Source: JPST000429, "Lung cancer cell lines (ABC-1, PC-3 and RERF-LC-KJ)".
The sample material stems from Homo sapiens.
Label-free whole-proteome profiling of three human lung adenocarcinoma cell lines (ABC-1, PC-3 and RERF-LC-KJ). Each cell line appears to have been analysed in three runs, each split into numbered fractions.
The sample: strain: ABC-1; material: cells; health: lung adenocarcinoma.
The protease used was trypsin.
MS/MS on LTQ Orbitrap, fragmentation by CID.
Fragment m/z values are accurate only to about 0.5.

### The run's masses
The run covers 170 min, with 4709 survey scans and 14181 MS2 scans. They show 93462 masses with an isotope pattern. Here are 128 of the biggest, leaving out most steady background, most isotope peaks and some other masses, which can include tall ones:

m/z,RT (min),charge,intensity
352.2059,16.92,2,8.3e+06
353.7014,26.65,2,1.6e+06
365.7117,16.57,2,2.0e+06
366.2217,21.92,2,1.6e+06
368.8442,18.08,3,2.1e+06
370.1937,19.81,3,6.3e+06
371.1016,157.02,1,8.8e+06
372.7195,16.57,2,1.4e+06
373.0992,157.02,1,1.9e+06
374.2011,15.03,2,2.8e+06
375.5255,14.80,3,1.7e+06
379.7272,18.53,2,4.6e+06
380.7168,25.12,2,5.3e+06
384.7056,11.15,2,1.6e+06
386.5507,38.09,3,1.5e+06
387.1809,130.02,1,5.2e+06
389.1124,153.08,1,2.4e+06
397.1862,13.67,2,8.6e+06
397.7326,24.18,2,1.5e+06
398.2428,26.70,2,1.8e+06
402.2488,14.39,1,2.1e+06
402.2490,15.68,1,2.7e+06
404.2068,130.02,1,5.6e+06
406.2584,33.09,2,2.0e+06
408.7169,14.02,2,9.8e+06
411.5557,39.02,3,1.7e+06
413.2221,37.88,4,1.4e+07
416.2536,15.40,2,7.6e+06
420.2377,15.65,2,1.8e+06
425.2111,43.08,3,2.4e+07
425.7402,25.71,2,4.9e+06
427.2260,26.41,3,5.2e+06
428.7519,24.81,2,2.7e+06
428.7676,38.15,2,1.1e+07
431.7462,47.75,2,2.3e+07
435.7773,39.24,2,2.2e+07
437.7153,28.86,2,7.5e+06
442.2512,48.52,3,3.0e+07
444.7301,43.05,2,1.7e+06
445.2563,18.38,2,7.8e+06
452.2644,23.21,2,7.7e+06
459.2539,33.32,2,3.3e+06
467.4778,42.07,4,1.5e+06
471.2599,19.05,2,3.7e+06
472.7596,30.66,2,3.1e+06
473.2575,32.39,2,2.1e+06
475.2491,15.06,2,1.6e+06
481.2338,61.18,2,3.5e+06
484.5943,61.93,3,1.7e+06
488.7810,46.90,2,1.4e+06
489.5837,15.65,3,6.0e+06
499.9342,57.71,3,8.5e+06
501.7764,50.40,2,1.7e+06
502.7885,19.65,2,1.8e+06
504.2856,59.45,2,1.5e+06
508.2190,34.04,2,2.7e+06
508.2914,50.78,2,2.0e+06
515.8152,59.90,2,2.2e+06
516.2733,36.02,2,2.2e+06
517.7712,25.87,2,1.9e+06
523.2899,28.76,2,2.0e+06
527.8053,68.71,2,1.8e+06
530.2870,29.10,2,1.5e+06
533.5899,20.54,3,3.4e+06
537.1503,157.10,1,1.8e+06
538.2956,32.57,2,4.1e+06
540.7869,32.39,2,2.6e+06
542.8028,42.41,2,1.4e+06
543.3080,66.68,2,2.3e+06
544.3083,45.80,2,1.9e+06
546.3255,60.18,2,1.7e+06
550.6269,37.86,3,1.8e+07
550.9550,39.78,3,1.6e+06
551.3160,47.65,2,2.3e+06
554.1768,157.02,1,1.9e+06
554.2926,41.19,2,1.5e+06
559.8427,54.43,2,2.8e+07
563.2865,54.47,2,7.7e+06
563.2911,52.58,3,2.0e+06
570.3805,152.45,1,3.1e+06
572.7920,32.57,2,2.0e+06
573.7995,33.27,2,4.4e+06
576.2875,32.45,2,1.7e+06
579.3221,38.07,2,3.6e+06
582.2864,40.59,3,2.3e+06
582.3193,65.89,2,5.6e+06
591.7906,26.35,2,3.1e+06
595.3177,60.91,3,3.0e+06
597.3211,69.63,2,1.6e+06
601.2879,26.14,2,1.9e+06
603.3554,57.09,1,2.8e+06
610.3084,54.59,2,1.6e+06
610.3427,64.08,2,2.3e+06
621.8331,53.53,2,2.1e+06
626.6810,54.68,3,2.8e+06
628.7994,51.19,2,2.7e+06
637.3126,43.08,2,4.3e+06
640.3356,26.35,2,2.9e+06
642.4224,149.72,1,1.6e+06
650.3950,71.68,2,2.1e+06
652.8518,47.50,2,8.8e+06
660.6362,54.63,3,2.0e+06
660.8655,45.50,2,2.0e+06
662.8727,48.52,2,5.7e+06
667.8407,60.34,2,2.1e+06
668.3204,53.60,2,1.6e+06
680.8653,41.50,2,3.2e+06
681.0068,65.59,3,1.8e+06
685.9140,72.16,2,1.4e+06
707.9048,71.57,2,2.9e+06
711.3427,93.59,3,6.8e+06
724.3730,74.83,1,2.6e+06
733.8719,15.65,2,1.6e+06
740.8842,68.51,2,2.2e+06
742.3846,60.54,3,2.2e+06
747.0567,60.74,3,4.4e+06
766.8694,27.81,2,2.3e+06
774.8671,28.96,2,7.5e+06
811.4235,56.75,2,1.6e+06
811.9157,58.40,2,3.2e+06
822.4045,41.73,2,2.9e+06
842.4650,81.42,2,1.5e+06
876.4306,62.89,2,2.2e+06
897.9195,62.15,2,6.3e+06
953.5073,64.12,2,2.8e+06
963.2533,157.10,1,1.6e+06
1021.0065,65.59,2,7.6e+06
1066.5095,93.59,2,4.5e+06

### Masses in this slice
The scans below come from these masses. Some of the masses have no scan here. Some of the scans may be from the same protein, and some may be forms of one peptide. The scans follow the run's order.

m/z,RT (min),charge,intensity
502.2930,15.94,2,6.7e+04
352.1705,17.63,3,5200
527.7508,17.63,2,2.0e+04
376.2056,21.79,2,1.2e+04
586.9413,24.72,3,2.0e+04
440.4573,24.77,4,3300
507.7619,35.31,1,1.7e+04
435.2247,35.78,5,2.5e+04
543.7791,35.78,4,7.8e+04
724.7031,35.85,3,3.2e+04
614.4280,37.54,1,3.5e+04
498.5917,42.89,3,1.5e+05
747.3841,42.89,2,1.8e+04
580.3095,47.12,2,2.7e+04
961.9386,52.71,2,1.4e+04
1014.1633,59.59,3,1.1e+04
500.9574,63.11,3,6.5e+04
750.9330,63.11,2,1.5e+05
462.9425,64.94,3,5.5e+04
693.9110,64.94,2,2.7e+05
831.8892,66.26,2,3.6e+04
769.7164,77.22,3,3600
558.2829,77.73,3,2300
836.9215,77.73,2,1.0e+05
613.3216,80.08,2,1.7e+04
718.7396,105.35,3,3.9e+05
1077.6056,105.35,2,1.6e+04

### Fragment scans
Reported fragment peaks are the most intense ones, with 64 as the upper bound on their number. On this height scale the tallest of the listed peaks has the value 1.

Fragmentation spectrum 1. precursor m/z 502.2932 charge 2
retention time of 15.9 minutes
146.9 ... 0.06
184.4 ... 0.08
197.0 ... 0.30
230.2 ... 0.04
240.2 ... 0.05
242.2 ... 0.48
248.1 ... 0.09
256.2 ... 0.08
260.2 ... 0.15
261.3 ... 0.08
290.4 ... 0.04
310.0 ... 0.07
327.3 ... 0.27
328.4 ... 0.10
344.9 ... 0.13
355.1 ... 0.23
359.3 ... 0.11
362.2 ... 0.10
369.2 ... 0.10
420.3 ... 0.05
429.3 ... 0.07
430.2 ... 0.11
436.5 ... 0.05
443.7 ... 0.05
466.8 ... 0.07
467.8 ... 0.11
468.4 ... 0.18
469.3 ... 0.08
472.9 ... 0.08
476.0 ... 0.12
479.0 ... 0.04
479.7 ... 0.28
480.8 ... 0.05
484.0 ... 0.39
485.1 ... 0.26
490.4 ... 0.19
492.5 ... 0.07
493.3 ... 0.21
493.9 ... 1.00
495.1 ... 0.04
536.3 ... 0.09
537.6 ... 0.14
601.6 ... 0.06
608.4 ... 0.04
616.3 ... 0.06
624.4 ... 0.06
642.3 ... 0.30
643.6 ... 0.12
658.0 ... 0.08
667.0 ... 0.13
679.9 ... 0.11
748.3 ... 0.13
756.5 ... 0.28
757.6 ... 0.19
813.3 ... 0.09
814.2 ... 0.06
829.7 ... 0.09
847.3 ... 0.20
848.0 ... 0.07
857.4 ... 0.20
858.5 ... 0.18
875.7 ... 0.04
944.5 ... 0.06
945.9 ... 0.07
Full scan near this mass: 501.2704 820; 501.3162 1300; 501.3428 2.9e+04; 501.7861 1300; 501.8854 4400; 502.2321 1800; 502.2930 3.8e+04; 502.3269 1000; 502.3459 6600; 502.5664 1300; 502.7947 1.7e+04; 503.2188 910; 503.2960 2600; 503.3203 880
Peak labels: b5 (642.3); b6 (756.5); prec-18^2 (493.3); y7 (847.3); b7 (857.4); b4 (468.4); y6 (748.3); y3 (362.2); b3 (369.2); y4 (536.3); y2 (248.1); b2 (256.2); y1 (146.9); b5-18 (624.4); y2-18 (230.2)
Ranking:
#1 RVIVC[+71.0371]NTK	probable
Source protein: Galectin-3 (LGALS3, P17931)

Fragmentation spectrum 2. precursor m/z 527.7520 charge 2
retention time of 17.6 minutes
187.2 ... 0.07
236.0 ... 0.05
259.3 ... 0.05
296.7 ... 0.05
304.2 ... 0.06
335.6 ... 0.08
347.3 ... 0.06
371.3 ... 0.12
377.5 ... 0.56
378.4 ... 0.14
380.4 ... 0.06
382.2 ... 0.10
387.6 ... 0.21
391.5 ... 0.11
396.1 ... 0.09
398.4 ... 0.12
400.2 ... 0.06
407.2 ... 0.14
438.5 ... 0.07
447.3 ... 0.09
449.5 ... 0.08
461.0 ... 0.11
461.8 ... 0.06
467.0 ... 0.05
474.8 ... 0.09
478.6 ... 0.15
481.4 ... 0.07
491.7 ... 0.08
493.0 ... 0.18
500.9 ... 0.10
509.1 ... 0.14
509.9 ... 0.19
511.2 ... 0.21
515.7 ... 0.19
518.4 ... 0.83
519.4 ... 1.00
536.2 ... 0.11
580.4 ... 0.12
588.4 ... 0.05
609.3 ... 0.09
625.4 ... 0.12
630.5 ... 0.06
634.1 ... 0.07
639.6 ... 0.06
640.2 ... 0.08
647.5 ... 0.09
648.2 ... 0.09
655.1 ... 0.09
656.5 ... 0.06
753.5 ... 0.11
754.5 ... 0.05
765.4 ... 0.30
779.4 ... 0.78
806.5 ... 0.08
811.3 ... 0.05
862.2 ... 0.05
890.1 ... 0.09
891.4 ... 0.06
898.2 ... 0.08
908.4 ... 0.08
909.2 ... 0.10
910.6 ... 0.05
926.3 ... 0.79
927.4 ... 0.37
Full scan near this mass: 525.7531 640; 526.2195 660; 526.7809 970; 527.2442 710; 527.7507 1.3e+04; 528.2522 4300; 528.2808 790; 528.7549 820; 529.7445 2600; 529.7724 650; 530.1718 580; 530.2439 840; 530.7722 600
Peak labels: prec-18^2 (518.4); y7 (926.3); y6 (779.4); y7 iso1 (927.4); b3 (407.2); b4 (536.2); y5 (648.2); b7 (908.4); b7-17 (891.4)
Ranking:
#1 KFMEENEK	secure
Source protein: B-cell receptor-associated protein 29 (BCAP29, Q9UHQ4)

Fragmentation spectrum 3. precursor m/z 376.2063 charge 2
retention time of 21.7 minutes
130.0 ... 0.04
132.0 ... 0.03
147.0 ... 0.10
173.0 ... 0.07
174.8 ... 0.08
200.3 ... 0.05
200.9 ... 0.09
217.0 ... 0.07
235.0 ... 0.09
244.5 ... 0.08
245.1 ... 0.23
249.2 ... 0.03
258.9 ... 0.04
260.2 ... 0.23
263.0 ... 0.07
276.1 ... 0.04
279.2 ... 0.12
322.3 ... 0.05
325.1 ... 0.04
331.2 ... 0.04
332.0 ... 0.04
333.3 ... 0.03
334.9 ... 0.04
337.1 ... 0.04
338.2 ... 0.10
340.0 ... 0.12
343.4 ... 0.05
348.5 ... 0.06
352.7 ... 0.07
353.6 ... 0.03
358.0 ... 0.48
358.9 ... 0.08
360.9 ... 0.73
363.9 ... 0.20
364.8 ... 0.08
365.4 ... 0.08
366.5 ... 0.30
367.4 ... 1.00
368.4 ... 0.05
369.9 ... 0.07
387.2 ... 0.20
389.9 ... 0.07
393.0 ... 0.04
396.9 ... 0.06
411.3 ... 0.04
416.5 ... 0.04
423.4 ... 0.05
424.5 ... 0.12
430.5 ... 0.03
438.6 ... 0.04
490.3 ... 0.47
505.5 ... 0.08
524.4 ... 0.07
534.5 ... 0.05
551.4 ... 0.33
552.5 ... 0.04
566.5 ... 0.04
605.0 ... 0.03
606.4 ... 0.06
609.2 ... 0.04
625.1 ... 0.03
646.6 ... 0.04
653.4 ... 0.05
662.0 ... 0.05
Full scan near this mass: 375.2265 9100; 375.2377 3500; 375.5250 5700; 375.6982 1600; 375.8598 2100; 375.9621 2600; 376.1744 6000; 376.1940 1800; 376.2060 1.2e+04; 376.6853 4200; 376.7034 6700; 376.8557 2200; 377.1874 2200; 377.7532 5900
Peak labels: nothing assigned
Ranking: no peptide assigned

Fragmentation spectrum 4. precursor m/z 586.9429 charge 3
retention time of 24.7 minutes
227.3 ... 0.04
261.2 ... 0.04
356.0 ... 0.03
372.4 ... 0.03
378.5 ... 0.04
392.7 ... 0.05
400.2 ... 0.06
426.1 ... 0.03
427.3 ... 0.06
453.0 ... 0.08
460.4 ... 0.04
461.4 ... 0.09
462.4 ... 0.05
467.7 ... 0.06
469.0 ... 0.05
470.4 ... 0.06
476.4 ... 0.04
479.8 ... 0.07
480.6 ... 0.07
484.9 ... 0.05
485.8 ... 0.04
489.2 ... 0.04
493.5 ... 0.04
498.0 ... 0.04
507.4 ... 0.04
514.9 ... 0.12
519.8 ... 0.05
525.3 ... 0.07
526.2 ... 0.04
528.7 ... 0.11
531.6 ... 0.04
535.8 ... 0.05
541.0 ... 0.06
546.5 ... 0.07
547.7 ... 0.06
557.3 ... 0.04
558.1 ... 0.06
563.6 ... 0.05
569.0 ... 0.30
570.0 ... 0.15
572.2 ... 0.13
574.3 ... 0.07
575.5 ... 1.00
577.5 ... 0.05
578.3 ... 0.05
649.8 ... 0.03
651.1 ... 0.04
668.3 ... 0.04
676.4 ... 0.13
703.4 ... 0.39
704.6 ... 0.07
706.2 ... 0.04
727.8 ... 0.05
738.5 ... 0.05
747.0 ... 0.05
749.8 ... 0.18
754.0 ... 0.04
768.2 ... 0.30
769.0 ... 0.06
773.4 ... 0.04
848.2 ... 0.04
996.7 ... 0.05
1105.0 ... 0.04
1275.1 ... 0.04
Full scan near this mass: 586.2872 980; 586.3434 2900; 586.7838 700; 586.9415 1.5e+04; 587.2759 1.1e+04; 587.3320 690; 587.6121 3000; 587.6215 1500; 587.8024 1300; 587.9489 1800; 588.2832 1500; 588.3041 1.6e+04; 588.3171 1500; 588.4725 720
Peak labels: y6 (703.4); y13^2 (768.2); b13^2 (749.8); b12-18^2 (676.4); y5-18 (572.2); b9^2 (528.7); y4 (461.4); b5 (525.3); y2 (261.2); b5-18 (507.4)
Ranking:
#1 SHGKDEEC[+71.0371]VLEAENK	probable
Source protein: B-cell receptor-associated protein 29 (BCAP29, Q9UHQ4)

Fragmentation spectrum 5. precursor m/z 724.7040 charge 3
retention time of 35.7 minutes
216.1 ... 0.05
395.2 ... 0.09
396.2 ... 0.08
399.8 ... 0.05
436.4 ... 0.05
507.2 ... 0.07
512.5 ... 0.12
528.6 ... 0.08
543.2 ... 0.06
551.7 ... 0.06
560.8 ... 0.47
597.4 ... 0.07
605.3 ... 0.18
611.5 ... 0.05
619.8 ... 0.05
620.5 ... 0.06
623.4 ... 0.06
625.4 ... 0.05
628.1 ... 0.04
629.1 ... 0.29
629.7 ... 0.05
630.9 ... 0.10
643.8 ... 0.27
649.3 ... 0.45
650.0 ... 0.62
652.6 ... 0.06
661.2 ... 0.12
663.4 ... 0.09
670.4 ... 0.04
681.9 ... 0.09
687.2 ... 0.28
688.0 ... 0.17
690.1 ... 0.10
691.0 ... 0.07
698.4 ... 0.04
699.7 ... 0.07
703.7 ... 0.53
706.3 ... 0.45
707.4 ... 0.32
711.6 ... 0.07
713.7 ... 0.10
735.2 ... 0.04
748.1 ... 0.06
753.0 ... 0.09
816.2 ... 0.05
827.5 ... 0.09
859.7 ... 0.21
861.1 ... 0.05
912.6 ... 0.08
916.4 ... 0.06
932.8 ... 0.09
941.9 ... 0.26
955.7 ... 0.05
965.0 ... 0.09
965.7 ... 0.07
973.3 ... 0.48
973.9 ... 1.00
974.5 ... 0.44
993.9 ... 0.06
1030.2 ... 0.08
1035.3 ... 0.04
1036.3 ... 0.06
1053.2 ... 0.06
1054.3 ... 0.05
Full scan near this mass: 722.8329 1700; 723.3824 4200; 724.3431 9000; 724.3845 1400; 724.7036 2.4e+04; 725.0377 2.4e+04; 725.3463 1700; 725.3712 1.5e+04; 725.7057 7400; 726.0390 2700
Peak labels: y17^2 (973.9); y17^3 (649.3); y10^2 (629.1); y18^3 (687.2); y14^2 (859.7); b13^2 (688.0); y5 (661.2); y18^2 (1030.2); y6^2 (399.8); b7 (670.4)
Ranking:
#1 LLGGNSQFVHPSHHPEIM(ox)R	secure
Source protein: sn-1-specific diacylglycerol lipase ABHD11 (ABHD11, Q8NFV4)

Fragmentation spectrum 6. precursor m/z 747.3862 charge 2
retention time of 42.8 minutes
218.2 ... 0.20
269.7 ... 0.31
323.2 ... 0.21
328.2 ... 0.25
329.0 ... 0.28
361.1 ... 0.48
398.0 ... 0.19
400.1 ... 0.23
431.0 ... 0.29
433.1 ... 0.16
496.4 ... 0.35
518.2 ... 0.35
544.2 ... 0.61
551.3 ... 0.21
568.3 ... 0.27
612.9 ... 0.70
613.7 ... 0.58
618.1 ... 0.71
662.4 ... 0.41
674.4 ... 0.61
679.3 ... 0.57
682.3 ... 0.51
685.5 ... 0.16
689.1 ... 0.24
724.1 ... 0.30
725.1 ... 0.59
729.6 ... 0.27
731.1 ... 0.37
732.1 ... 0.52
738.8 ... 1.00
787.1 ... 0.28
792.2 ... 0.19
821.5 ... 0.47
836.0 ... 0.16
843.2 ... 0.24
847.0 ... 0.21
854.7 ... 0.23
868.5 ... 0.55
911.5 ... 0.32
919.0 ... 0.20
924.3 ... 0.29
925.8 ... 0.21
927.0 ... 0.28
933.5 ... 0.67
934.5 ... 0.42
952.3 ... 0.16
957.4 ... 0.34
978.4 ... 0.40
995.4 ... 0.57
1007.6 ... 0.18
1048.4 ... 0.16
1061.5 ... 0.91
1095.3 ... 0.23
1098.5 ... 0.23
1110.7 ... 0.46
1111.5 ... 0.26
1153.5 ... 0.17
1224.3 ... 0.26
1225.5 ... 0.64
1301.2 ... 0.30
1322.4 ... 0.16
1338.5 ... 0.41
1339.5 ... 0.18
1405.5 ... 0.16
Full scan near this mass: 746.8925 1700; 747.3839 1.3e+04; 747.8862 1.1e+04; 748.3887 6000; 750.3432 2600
Peak labels: b10 (1061.5); y10^2 or b11^2 (612.9); b9 (933.5); y5 (674.4); y8 (995.4); y9 (1110.7); b9 iso1 (934.5); b12 (1338.5); y11^2 (662.4); y7 (924.3); y9 iso1 (1111.5); b12 iso1 (1339.5); y3 (433.1)
Ranking:
#1 VAVNDAHLLQYNH	secure
Source protein: Galectin-3 (LGALS3, P17931)

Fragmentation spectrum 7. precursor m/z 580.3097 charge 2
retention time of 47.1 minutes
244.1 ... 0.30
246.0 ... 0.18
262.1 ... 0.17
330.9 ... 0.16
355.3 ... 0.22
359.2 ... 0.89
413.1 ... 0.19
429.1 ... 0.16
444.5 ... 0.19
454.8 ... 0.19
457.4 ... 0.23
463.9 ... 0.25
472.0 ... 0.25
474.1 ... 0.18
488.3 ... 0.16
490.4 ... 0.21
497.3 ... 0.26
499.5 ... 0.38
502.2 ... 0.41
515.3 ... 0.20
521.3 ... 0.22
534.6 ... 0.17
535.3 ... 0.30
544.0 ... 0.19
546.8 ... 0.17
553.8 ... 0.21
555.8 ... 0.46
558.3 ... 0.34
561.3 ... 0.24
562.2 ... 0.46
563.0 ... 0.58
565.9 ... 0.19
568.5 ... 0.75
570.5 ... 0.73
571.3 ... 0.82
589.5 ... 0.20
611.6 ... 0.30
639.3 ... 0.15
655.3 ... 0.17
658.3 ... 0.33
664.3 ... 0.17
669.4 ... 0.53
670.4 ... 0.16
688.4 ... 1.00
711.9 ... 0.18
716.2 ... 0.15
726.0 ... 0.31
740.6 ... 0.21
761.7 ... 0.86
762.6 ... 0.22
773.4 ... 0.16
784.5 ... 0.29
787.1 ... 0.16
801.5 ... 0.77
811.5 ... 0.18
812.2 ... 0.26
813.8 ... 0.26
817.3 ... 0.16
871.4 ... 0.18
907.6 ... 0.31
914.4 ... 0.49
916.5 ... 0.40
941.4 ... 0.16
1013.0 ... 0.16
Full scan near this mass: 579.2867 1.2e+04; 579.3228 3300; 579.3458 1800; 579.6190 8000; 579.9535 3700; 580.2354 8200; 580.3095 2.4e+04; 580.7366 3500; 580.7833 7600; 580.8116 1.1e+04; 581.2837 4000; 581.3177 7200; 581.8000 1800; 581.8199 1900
Peak labels: y6 (688.4); b3 (359.2); y7 (801.5); y8 (914.4); y4 (502.2); b8 (916.5); b6 (658.3); y2 (244.1); b2 (246.0)
Ranking:
#1 NMLLVSEEPK	secure
Source protein: Large ribosomal subunit protein uL10m (MRPL10, Q7Z7H8)

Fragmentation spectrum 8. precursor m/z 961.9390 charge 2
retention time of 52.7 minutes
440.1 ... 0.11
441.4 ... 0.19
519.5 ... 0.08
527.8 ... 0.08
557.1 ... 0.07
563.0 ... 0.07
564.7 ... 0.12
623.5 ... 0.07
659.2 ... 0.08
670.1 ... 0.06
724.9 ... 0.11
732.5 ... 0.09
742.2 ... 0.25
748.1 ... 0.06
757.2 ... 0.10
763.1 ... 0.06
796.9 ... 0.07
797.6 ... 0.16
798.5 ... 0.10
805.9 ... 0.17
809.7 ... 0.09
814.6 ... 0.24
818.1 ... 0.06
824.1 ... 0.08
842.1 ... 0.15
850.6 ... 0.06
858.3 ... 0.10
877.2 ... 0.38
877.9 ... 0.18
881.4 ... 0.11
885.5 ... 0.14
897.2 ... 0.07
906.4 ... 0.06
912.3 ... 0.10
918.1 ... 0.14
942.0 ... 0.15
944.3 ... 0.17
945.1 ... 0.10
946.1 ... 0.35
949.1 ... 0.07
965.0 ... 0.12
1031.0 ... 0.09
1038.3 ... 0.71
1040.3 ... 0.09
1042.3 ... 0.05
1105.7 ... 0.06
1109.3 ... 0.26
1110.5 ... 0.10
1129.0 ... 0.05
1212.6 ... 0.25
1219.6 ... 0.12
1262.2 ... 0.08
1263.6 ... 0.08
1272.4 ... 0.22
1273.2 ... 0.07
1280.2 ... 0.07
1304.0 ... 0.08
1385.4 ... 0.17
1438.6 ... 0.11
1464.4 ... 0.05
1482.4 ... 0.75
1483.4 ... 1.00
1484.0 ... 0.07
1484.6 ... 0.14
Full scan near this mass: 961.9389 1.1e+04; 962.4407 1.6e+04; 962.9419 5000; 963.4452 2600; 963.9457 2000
Peak labels: y12 (1482.4); y8 (1038.3); y15^2 (877.2); y9 (1109.3); b8 (814.6); y10 (1272.4); b5 (441.4); y11 (1385.4); y13^2 (805.9); b9 (885.5); y9 iso1 (1110.5); a7 (623.5); y13-18^2 (796.9); y6 (818.1); b11 (1105.7); y12-18 (1464.4)
Ranking:
#1 GIAAQPLYAGYC[+71.0371]NHENM	probable
Source protein: Beta-hexosaminidase subunit beta (HEXB, P07686)

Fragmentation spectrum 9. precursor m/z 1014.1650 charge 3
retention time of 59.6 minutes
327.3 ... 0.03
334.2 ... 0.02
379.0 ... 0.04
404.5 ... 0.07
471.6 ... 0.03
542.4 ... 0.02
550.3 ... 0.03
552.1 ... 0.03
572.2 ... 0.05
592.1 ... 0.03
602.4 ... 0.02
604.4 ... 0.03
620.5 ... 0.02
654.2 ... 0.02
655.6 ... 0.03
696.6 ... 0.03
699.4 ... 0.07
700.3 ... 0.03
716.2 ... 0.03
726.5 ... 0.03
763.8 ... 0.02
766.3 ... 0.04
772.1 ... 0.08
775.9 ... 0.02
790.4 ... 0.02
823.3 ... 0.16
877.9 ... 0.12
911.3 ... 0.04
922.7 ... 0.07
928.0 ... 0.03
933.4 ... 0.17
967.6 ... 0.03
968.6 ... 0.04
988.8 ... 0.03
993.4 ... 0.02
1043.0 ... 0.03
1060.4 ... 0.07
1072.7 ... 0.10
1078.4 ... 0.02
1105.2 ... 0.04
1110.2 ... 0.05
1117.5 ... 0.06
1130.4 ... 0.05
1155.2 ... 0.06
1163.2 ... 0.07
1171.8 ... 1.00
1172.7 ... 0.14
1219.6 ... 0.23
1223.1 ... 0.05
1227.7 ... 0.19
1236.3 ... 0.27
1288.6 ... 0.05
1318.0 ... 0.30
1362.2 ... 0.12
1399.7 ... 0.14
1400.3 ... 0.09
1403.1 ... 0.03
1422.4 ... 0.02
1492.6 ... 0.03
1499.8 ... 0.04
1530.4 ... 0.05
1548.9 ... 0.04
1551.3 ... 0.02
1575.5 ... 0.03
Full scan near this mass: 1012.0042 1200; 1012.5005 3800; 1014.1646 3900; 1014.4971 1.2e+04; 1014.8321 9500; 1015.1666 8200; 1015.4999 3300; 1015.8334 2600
Peak labels: y22^2 (1171.8); y24^2 (1318.0); y23^2 (1236.3); b22^2 (1219.6); y25^3 or y18-18^2 (933.4); y8 (823.3); y17^2 (877.9); b25^2 (1362.2); b12 (1400.3); b6 (699.4); b13 (1499.8); y7 (766.3); b5-18 (552.1); b6 iso1 (700.3)
Ranking:
#1 SGVYYEPSC[+71.0371]TQNVNHGVLVVGYGDLNGK	probable
Source protein: Cathepsin S (CTSS, P25774)

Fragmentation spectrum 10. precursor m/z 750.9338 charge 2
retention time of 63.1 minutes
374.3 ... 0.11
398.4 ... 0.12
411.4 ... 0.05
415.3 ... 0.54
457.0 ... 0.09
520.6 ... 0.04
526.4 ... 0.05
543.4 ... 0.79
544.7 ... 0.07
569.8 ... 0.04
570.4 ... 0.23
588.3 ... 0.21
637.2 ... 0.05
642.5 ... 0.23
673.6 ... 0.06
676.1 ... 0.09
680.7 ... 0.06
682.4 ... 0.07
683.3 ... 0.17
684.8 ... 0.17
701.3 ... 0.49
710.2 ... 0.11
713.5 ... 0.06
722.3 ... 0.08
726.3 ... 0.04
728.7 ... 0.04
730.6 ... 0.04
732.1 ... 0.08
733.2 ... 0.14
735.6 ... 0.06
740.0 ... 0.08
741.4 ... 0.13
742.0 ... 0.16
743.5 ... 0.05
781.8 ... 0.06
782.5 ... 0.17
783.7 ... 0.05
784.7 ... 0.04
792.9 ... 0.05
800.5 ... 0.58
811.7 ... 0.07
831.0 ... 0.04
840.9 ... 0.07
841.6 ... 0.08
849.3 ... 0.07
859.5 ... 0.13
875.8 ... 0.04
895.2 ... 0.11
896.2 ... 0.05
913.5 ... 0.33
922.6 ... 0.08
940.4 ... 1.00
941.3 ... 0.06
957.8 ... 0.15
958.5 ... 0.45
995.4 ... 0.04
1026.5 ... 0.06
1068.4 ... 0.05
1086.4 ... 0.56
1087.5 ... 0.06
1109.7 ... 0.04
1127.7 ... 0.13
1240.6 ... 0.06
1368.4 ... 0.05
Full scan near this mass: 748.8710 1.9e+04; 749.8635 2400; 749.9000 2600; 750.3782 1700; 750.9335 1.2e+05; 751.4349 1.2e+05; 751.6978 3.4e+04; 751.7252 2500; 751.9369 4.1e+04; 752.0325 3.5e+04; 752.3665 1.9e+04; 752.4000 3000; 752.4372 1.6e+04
Peak labels: y5 (543.4); y8 (800.5); b10 (1086.4); y4 (415.3); b6 (701.3); b9 (958.5); y9 (913.5); b5-18 (570.4); y6 (642.5); b5 (588.3); b6-18 (683.3); b13^2 (684.8); y8-18 (782.5); prec-18^2 (742.0); b8 (859.5); y11 (1127.7); b3 (374.3); b8-18 (841.6); y10 (1026.5); b10 iso1 (1087.5); y12 (1240.6); y5-17 (526.4); y7 (743.5); y7-17 (726.3); y11-18 (1109.7)
Ranking:
#1 M(ox)LITILGTVKPNAN	secure
Source protein: Galectin-3 (LGALS3, P17931)

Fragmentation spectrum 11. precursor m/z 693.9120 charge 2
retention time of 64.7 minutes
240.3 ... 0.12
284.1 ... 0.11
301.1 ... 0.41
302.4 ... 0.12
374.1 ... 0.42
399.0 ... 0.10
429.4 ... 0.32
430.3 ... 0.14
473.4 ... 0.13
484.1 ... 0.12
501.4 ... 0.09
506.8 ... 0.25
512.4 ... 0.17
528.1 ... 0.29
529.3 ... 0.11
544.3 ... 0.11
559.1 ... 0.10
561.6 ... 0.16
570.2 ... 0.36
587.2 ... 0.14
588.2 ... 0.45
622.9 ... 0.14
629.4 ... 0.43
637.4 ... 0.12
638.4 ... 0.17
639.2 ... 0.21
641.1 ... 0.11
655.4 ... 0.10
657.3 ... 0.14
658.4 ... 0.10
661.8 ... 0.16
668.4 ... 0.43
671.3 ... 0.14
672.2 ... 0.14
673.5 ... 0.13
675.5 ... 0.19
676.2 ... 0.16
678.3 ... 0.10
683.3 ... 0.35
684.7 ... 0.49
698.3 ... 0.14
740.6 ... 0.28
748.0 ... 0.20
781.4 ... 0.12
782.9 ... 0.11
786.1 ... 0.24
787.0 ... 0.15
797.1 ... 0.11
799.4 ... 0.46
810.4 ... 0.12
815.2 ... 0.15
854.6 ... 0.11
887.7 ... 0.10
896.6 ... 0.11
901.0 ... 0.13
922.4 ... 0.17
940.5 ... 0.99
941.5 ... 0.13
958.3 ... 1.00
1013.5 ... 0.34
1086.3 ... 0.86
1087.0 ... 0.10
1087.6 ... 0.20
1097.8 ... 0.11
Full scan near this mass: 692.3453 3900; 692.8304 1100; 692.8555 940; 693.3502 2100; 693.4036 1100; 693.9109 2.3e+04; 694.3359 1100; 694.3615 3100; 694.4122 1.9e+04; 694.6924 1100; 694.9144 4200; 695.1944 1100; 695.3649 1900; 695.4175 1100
Relative to scan 10, this peptide measures about 114.04 Da lighter. The peaks in common include that scan's b3, b5, b9 and b10. Moved by the same mass: that scan's y4 to 301.1 (y3 here), y5 to 429.4 (y4 here), y6 to 528.1 (y5 here), y7 to 629.4 (y6 here), y9 to 799.4 (y8 here).
Peak labels: b9 (958.3); b9-18 (940.5); b10 (1086.3); prec-18^2 (684.7); y8 (799.4); b5 (588.2); y6 (629.4); b3 (374.1); y3 (301.1); b5-18 (570.2); b6-18 (683.3); y10 (1013.5); y4 (429.4); y5 (528.1); b9-18 iso1 (941.5); y8-18 (781.4); y3-17 (284.1); y5 iso1 (529.3)
Ranking:
#1 M(ox)LITILGTVKPNA	secure
Source protein: Galectin-3 (LGALS3, P17931)

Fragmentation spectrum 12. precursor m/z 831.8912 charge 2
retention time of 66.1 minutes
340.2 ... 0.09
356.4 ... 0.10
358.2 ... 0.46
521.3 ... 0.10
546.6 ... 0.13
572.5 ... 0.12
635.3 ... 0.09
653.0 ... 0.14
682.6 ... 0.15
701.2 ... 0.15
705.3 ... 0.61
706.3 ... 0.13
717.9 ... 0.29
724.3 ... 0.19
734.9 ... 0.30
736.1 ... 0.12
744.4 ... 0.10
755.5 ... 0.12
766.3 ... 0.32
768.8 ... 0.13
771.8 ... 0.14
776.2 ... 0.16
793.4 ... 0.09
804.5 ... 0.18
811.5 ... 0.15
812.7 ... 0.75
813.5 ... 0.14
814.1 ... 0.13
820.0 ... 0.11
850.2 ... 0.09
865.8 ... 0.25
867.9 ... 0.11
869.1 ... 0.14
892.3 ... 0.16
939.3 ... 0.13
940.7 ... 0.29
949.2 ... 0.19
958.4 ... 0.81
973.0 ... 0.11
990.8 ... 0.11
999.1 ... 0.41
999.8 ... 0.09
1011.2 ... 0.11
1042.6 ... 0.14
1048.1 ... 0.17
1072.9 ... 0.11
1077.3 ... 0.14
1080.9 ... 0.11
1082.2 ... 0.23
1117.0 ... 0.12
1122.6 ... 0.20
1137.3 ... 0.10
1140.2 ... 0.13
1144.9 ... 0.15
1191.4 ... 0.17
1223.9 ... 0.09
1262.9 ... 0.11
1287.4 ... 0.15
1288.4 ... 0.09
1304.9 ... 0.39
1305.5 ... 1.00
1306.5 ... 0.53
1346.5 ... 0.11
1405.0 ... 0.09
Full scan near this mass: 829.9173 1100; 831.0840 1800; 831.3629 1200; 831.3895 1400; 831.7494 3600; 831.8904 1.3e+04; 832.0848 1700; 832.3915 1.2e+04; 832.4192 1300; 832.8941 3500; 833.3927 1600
Peak labels: b12 (1305.5); b9 (958.4); y6 (705.3); b12 iso1 (1306.5); y3 (358.2); b14^2 (766.3); b7 (724.3); b8 (811.5); y8 (939.3); y4 (521.3); b8-18 (793.4); b6-18 (635.3); y3-18 (340.2)
Ranking:
#1 GNHC[+71.0371]GIASFPSYPEI	probable
Source protein: Cathepsin S (CTSS, P25774)

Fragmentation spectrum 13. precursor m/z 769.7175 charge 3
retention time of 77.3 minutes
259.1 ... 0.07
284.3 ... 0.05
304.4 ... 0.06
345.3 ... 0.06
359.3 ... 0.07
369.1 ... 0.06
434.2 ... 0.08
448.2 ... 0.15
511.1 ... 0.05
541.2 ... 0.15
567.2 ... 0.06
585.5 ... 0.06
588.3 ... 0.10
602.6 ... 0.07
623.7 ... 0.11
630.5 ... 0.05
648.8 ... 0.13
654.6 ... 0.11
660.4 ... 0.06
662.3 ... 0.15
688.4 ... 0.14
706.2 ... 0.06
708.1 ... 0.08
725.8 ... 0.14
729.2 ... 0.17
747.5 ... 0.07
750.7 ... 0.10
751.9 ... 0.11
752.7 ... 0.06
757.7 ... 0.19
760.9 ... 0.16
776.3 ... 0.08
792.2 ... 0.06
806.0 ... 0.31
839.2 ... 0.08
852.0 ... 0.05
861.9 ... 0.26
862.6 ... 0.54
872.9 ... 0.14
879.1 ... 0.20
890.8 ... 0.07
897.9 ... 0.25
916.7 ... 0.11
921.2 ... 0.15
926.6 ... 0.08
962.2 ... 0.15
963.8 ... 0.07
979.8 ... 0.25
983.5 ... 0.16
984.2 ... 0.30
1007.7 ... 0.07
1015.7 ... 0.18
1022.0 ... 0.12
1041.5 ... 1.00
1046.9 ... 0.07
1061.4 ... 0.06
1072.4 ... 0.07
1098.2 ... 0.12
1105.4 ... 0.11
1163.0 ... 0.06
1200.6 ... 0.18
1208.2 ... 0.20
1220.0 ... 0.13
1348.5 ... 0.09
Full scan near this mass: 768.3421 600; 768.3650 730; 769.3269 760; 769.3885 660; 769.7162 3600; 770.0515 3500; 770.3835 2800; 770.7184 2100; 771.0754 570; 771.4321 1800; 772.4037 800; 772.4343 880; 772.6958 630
Peak labels: y10 (1041.5); y19^2 (862.6); b10 or y9 (984.2); b9-18 (879.1); y17-18^2 (760.9); y14^2 or b15^2 (662.3); y11 (1098.2); y7-17 (839.2)
Ranking:
#1 EPGWLGEGASPGAGGGAPLQEELK	probable
Source protein: Microtubule cross-linking factor 1 (MTCL1, Q9Y4B5)

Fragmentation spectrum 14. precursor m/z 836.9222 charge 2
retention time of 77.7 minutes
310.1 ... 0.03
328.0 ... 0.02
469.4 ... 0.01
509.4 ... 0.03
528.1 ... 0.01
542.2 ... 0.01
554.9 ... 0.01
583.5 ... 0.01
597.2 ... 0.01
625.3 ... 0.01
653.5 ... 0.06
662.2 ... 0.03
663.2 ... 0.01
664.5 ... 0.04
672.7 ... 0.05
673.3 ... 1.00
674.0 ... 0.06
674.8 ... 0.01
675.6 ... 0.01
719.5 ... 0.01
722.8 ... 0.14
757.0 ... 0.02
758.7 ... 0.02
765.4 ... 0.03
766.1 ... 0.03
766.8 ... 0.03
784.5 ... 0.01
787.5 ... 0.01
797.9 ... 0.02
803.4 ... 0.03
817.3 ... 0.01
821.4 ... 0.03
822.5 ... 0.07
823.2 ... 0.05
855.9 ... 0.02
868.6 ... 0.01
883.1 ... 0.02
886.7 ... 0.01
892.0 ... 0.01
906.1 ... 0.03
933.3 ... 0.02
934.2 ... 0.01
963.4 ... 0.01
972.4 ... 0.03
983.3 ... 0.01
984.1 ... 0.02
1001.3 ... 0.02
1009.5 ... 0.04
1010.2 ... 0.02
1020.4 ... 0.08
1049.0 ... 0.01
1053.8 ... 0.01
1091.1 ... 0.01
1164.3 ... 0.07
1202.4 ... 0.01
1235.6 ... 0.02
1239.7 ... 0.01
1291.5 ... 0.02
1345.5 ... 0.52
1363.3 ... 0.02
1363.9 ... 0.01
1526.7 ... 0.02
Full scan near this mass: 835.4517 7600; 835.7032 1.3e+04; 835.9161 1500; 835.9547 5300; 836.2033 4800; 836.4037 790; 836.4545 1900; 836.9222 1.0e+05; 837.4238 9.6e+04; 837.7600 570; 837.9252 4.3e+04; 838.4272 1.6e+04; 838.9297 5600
Peak labels: y11^2 (673.3); y11 (1345.5); y12^2 (722.8); y8 (1020.4); b10 (1164.3); b6 (653.5); y4 (509.4); b13 (1526.7); b3 (328.0); b11 (1235.6)
Ranking:
#1 DLVPDLSNFYAQYK	secure
Source protein: Succinate dehydrogenase [ubiquinone] iron-sulfur subunit, mitochondrial (SDHB, P21912)

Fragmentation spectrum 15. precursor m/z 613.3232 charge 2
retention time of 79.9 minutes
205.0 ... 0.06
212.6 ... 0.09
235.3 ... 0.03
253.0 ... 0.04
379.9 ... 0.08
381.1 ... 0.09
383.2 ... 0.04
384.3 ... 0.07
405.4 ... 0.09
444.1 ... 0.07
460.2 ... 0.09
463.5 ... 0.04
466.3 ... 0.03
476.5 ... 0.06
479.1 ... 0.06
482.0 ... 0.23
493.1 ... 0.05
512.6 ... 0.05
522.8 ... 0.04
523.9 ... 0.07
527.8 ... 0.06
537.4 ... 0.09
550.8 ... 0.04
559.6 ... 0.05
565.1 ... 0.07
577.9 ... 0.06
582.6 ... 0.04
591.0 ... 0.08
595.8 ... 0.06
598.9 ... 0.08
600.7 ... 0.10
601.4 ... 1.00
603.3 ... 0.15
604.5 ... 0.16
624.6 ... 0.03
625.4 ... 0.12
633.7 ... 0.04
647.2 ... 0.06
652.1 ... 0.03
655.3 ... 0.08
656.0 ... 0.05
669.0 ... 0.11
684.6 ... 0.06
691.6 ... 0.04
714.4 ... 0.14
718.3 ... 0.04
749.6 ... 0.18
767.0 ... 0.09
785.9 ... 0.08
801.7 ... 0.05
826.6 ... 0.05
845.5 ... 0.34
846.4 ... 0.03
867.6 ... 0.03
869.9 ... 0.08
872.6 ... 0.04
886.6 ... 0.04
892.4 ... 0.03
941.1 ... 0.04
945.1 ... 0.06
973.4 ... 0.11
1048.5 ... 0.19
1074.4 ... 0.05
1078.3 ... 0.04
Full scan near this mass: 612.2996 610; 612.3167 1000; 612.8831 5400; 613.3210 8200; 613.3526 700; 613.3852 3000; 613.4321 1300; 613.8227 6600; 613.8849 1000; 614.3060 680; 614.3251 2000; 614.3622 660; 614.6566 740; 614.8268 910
Peak labels: b6 (601.4); b8 (845.5); prec-18^2 (604.5); b7 (714.4); y5 (625.4); b9 (973.4); y3 (381.1); y2 (253.0); y8 (892.4); b8 iso1 (846.4)
Ranking:
#1 YLGPAVLMQAY	secure
Source protein: Succinate dehydrogenase [ubiquinone] iron-sulfur subunit, mitochondrial (SDHB, P21912)

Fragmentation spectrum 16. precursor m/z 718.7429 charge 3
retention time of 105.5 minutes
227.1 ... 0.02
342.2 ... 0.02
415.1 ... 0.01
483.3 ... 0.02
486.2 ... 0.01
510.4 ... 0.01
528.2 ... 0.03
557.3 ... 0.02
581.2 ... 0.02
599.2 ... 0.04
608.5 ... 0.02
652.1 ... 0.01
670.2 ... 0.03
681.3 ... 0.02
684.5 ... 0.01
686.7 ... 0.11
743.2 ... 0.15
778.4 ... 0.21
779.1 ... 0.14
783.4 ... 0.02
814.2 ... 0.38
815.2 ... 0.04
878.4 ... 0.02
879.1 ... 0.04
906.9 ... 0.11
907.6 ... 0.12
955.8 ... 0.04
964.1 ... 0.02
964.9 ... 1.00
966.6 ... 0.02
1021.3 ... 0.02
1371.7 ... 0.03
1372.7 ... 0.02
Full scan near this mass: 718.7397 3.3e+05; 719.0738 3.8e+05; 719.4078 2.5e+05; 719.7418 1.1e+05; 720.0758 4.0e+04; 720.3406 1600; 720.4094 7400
Peak labels: y19^2 (964.9); y16^2 (814.2); y15^2 (778.4); y14^2 (743.2); y13^2 (686.7); y18^2 (906.9); b6 (599.2); b7 (670.2); y13 (1371.7); b5 (528.2); b2 (227.1); b8 (783.4); b6-18 (581.2); y20^2 (1021.3); y13 iso1 (1372.7); b3 (342.2)
Ranking:
#1 LLDGEAALPAVVFLHGLFGSK	probable
Source protein: sn-1-specific diacylglycerol lipase ABHD11 (ABHD11, Q8NFV4)

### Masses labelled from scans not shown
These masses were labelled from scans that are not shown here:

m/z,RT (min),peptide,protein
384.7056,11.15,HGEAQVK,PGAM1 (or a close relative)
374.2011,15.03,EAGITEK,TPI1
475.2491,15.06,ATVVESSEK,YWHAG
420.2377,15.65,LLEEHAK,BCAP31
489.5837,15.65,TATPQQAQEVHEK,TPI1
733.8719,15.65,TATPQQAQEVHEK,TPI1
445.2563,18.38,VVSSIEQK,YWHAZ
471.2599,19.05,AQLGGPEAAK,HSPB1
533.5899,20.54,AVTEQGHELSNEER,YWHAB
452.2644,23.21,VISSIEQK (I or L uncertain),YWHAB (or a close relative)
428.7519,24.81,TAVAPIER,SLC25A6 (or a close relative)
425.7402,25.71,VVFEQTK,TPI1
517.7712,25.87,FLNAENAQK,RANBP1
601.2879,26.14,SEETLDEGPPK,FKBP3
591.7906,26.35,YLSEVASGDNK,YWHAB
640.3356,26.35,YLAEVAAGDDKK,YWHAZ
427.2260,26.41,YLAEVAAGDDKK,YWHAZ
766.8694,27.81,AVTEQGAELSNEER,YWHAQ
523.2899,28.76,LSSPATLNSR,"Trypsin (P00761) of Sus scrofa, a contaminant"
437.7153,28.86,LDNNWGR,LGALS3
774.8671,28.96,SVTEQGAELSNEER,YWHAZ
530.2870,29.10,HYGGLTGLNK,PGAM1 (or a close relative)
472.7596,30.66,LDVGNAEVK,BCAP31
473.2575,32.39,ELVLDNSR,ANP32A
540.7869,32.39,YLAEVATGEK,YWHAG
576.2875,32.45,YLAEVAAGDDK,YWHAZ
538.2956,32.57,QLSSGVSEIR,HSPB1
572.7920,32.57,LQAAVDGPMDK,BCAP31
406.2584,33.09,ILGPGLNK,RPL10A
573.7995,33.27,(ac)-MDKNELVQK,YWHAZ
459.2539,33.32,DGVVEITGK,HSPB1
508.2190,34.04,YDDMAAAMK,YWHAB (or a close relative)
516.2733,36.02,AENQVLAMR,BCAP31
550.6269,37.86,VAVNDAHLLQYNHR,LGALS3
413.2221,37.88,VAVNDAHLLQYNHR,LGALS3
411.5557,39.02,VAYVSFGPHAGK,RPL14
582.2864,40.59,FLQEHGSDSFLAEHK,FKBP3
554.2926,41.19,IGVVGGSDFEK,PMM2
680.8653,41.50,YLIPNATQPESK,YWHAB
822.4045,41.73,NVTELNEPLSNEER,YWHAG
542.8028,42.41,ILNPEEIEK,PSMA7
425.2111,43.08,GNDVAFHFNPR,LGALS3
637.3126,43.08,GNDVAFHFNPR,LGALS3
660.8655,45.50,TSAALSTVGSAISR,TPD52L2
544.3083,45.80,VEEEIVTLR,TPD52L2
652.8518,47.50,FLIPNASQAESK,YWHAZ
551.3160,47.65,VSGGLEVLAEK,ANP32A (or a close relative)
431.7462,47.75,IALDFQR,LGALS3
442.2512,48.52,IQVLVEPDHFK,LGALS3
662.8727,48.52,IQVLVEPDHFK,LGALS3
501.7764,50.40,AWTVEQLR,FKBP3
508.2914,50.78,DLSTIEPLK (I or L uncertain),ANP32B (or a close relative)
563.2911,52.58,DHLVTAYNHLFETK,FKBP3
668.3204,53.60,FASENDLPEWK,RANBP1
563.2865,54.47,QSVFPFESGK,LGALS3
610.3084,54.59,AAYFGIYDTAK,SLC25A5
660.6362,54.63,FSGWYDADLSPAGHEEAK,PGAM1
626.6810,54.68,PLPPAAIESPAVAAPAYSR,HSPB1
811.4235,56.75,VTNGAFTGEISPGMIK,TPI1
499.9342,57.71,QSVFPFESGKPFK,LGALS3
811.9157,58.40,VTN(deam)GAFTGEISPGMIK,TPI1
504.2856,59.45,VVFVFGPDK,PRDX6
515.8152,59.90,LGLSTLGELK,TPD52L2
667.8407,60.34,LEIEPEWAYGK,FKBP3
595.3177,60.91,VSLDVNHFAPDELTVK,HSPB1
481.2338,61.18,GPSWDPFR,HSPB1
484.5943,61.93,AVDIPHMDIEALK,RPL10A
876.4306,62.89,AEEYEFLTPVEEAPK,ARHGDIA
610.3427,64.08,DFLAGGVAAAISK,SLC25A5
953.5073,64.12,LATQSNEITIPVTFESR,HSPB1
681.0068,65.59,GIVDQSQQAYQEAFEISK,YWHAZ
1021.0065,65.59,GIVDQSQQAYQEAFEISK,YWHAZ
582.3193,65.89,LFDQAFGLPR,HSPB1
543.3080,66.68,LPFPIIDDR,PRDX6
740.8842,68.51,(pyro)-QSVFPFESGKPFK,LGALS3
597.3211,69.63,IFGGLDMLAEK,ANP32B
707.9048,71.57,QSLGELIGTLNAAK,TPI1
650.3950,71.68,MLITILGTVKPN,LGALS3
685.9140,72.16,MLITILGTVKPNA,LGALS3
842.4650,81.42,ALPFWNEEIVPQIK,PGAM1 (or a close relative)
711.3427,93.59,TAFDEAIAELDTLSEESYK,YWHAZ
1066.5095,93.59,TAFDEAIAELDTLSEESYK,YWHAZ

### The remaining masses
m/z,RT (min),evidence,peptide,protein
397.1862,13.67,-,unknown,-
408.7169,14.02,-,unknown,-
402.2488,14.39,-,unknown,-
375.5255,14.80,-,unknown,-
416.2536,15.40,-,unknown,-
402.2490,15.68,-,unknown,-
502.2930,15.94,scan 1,RVIVC[+71.0371]NTK,LGALS3
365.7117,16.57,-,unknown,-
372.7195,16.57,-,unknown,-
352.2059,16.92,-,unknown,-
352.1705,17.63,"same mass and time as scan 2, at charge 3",KFMEENEK,BCAP29
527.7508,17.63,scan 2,KFMEENEK,BCAP29
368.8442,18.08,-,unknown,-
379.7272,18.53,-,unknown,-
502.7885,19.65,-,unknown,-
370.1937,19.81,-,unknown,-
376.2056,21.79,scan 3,unknown,-
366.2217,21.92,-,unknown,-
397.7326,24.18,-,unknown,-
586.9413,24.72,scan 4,SHGKDEEC[+71.0371]VLEAENK,BCAP29
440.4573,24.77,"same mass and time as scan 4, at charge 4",SHGKDEEC[+71.0371]VLEAENK,BCAP29
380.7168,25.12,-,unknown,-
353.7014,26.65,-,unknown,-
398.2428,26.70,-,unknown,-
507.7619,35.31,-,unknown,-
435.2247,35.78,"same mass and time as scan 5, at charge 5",LLGGNSQFVHPSHHPEIM(ox)R,ABHD11
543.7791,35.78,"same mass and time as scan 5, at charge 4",LLGGNSQFVHPSHHPEIM(ox)R,ABHD11
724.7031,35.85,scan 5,LLGGNSQFVHPSHHPEIM(ox)R,ABHD11
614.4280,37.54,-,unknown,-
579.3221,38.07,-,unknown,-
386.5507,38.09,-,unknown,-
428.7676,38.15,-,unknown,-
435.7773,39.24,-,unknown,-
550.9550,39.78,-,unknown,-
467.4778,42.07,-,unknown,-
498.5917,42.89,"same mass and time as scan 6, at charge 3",VAVNDAHLLQYNH,LGALS3
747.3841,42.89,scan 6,VAVNDAHLLQYNH,LGALS3
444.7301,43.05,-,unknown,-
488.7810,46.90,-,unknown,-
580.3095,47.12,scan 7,NMLLVSEEPK,MRPL10
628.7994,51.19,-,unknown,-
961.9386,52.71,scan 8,GIAAQPLYAGYC[+71.0371]NHENM,HEXB
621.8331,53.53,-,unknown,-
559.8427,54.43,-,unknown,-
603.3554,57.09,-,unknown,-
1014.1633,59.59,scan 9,SGVYYEPSC[+71.0371]TQNVNHGVLVVGYGDLNGK,CTSS
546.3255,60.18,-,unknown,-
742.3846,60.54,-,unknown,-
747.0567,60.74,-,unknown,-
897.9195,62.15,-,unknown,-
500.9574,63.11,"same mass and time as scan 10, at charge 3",M(ox)LITILGTVKPNAN,LGALS3
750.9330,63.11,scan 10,M(ox)LITILGTVKPNAN,LGALS3
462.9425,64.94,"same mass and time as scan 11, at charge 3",M(ox)LITILGTVKPNA,LGALS3
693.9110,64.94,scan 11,M(ox)LITILGTVKPNA,LGALS3
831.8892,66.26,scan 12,GNHC[+71.0371]GIASFPSYPEI,CTSS
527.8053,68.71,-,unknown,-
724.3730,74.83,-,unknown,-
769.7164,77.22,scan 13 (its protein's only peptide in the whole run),EPGWLGEGASPGAGGGAPLQEELK,MTCL1 (rests on one peptide)
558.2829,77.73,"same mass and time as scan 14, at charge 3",DLVPDLSNFYAQYK,SDHB
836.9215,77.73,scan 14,DLVPDLSNFYAQYK,SDHB
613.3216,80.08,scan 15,YLGPAVLMQAY,SDHB
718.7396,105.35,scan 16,LLDGEAALPAVVFLHGLFGSK,ABHD11
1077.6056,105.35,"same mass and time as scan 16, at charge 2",LLDGEAALPAVVFLHGLFGSK,ABHD11
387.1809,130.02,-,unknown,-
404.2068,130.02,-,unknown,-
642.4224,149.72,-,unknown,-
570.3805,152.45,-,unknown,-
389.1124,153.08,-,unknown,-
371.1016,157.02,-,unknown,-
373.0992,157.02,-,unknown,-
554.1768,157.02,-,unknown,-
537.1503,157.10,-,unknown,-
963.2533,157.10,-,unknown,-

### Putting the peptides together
- Scans 1, 6, 10 and 11: 4 peptides of Galectin-3 (LGALS3, P17931). These scans cover residues 130-143, 169-176 and 211-223 of its 250 residues.
- Scans 2 and 4: 2 peptides of B-cell receptor-associated protein 29 (BCAP29, Q9UHQ4). These scans cover residues 150-157 and 164-178 of its 241 residues.
- Scans 5 and 16: 2 peptides of sn-1-specific diacylglycerol lipase ABHD11 (ABHD11, Q8NFV4). These scans cover residues 50-70 and 254-272 of its 306 residues.
- Scans 9 and 12: 2 peptides of Cathepsin S (CTSS, P25774). These scans cover residues 264-291 and 317-331 of its 331 residues.
- Scans 14 and 15: 2 peptides of Succinate dehydrogenase [ubiquinone] iron-sulfur subunit, mitochondrial (SDHB, P21912). These scans cover residues 138-151 and 206-216 of its 280 residues.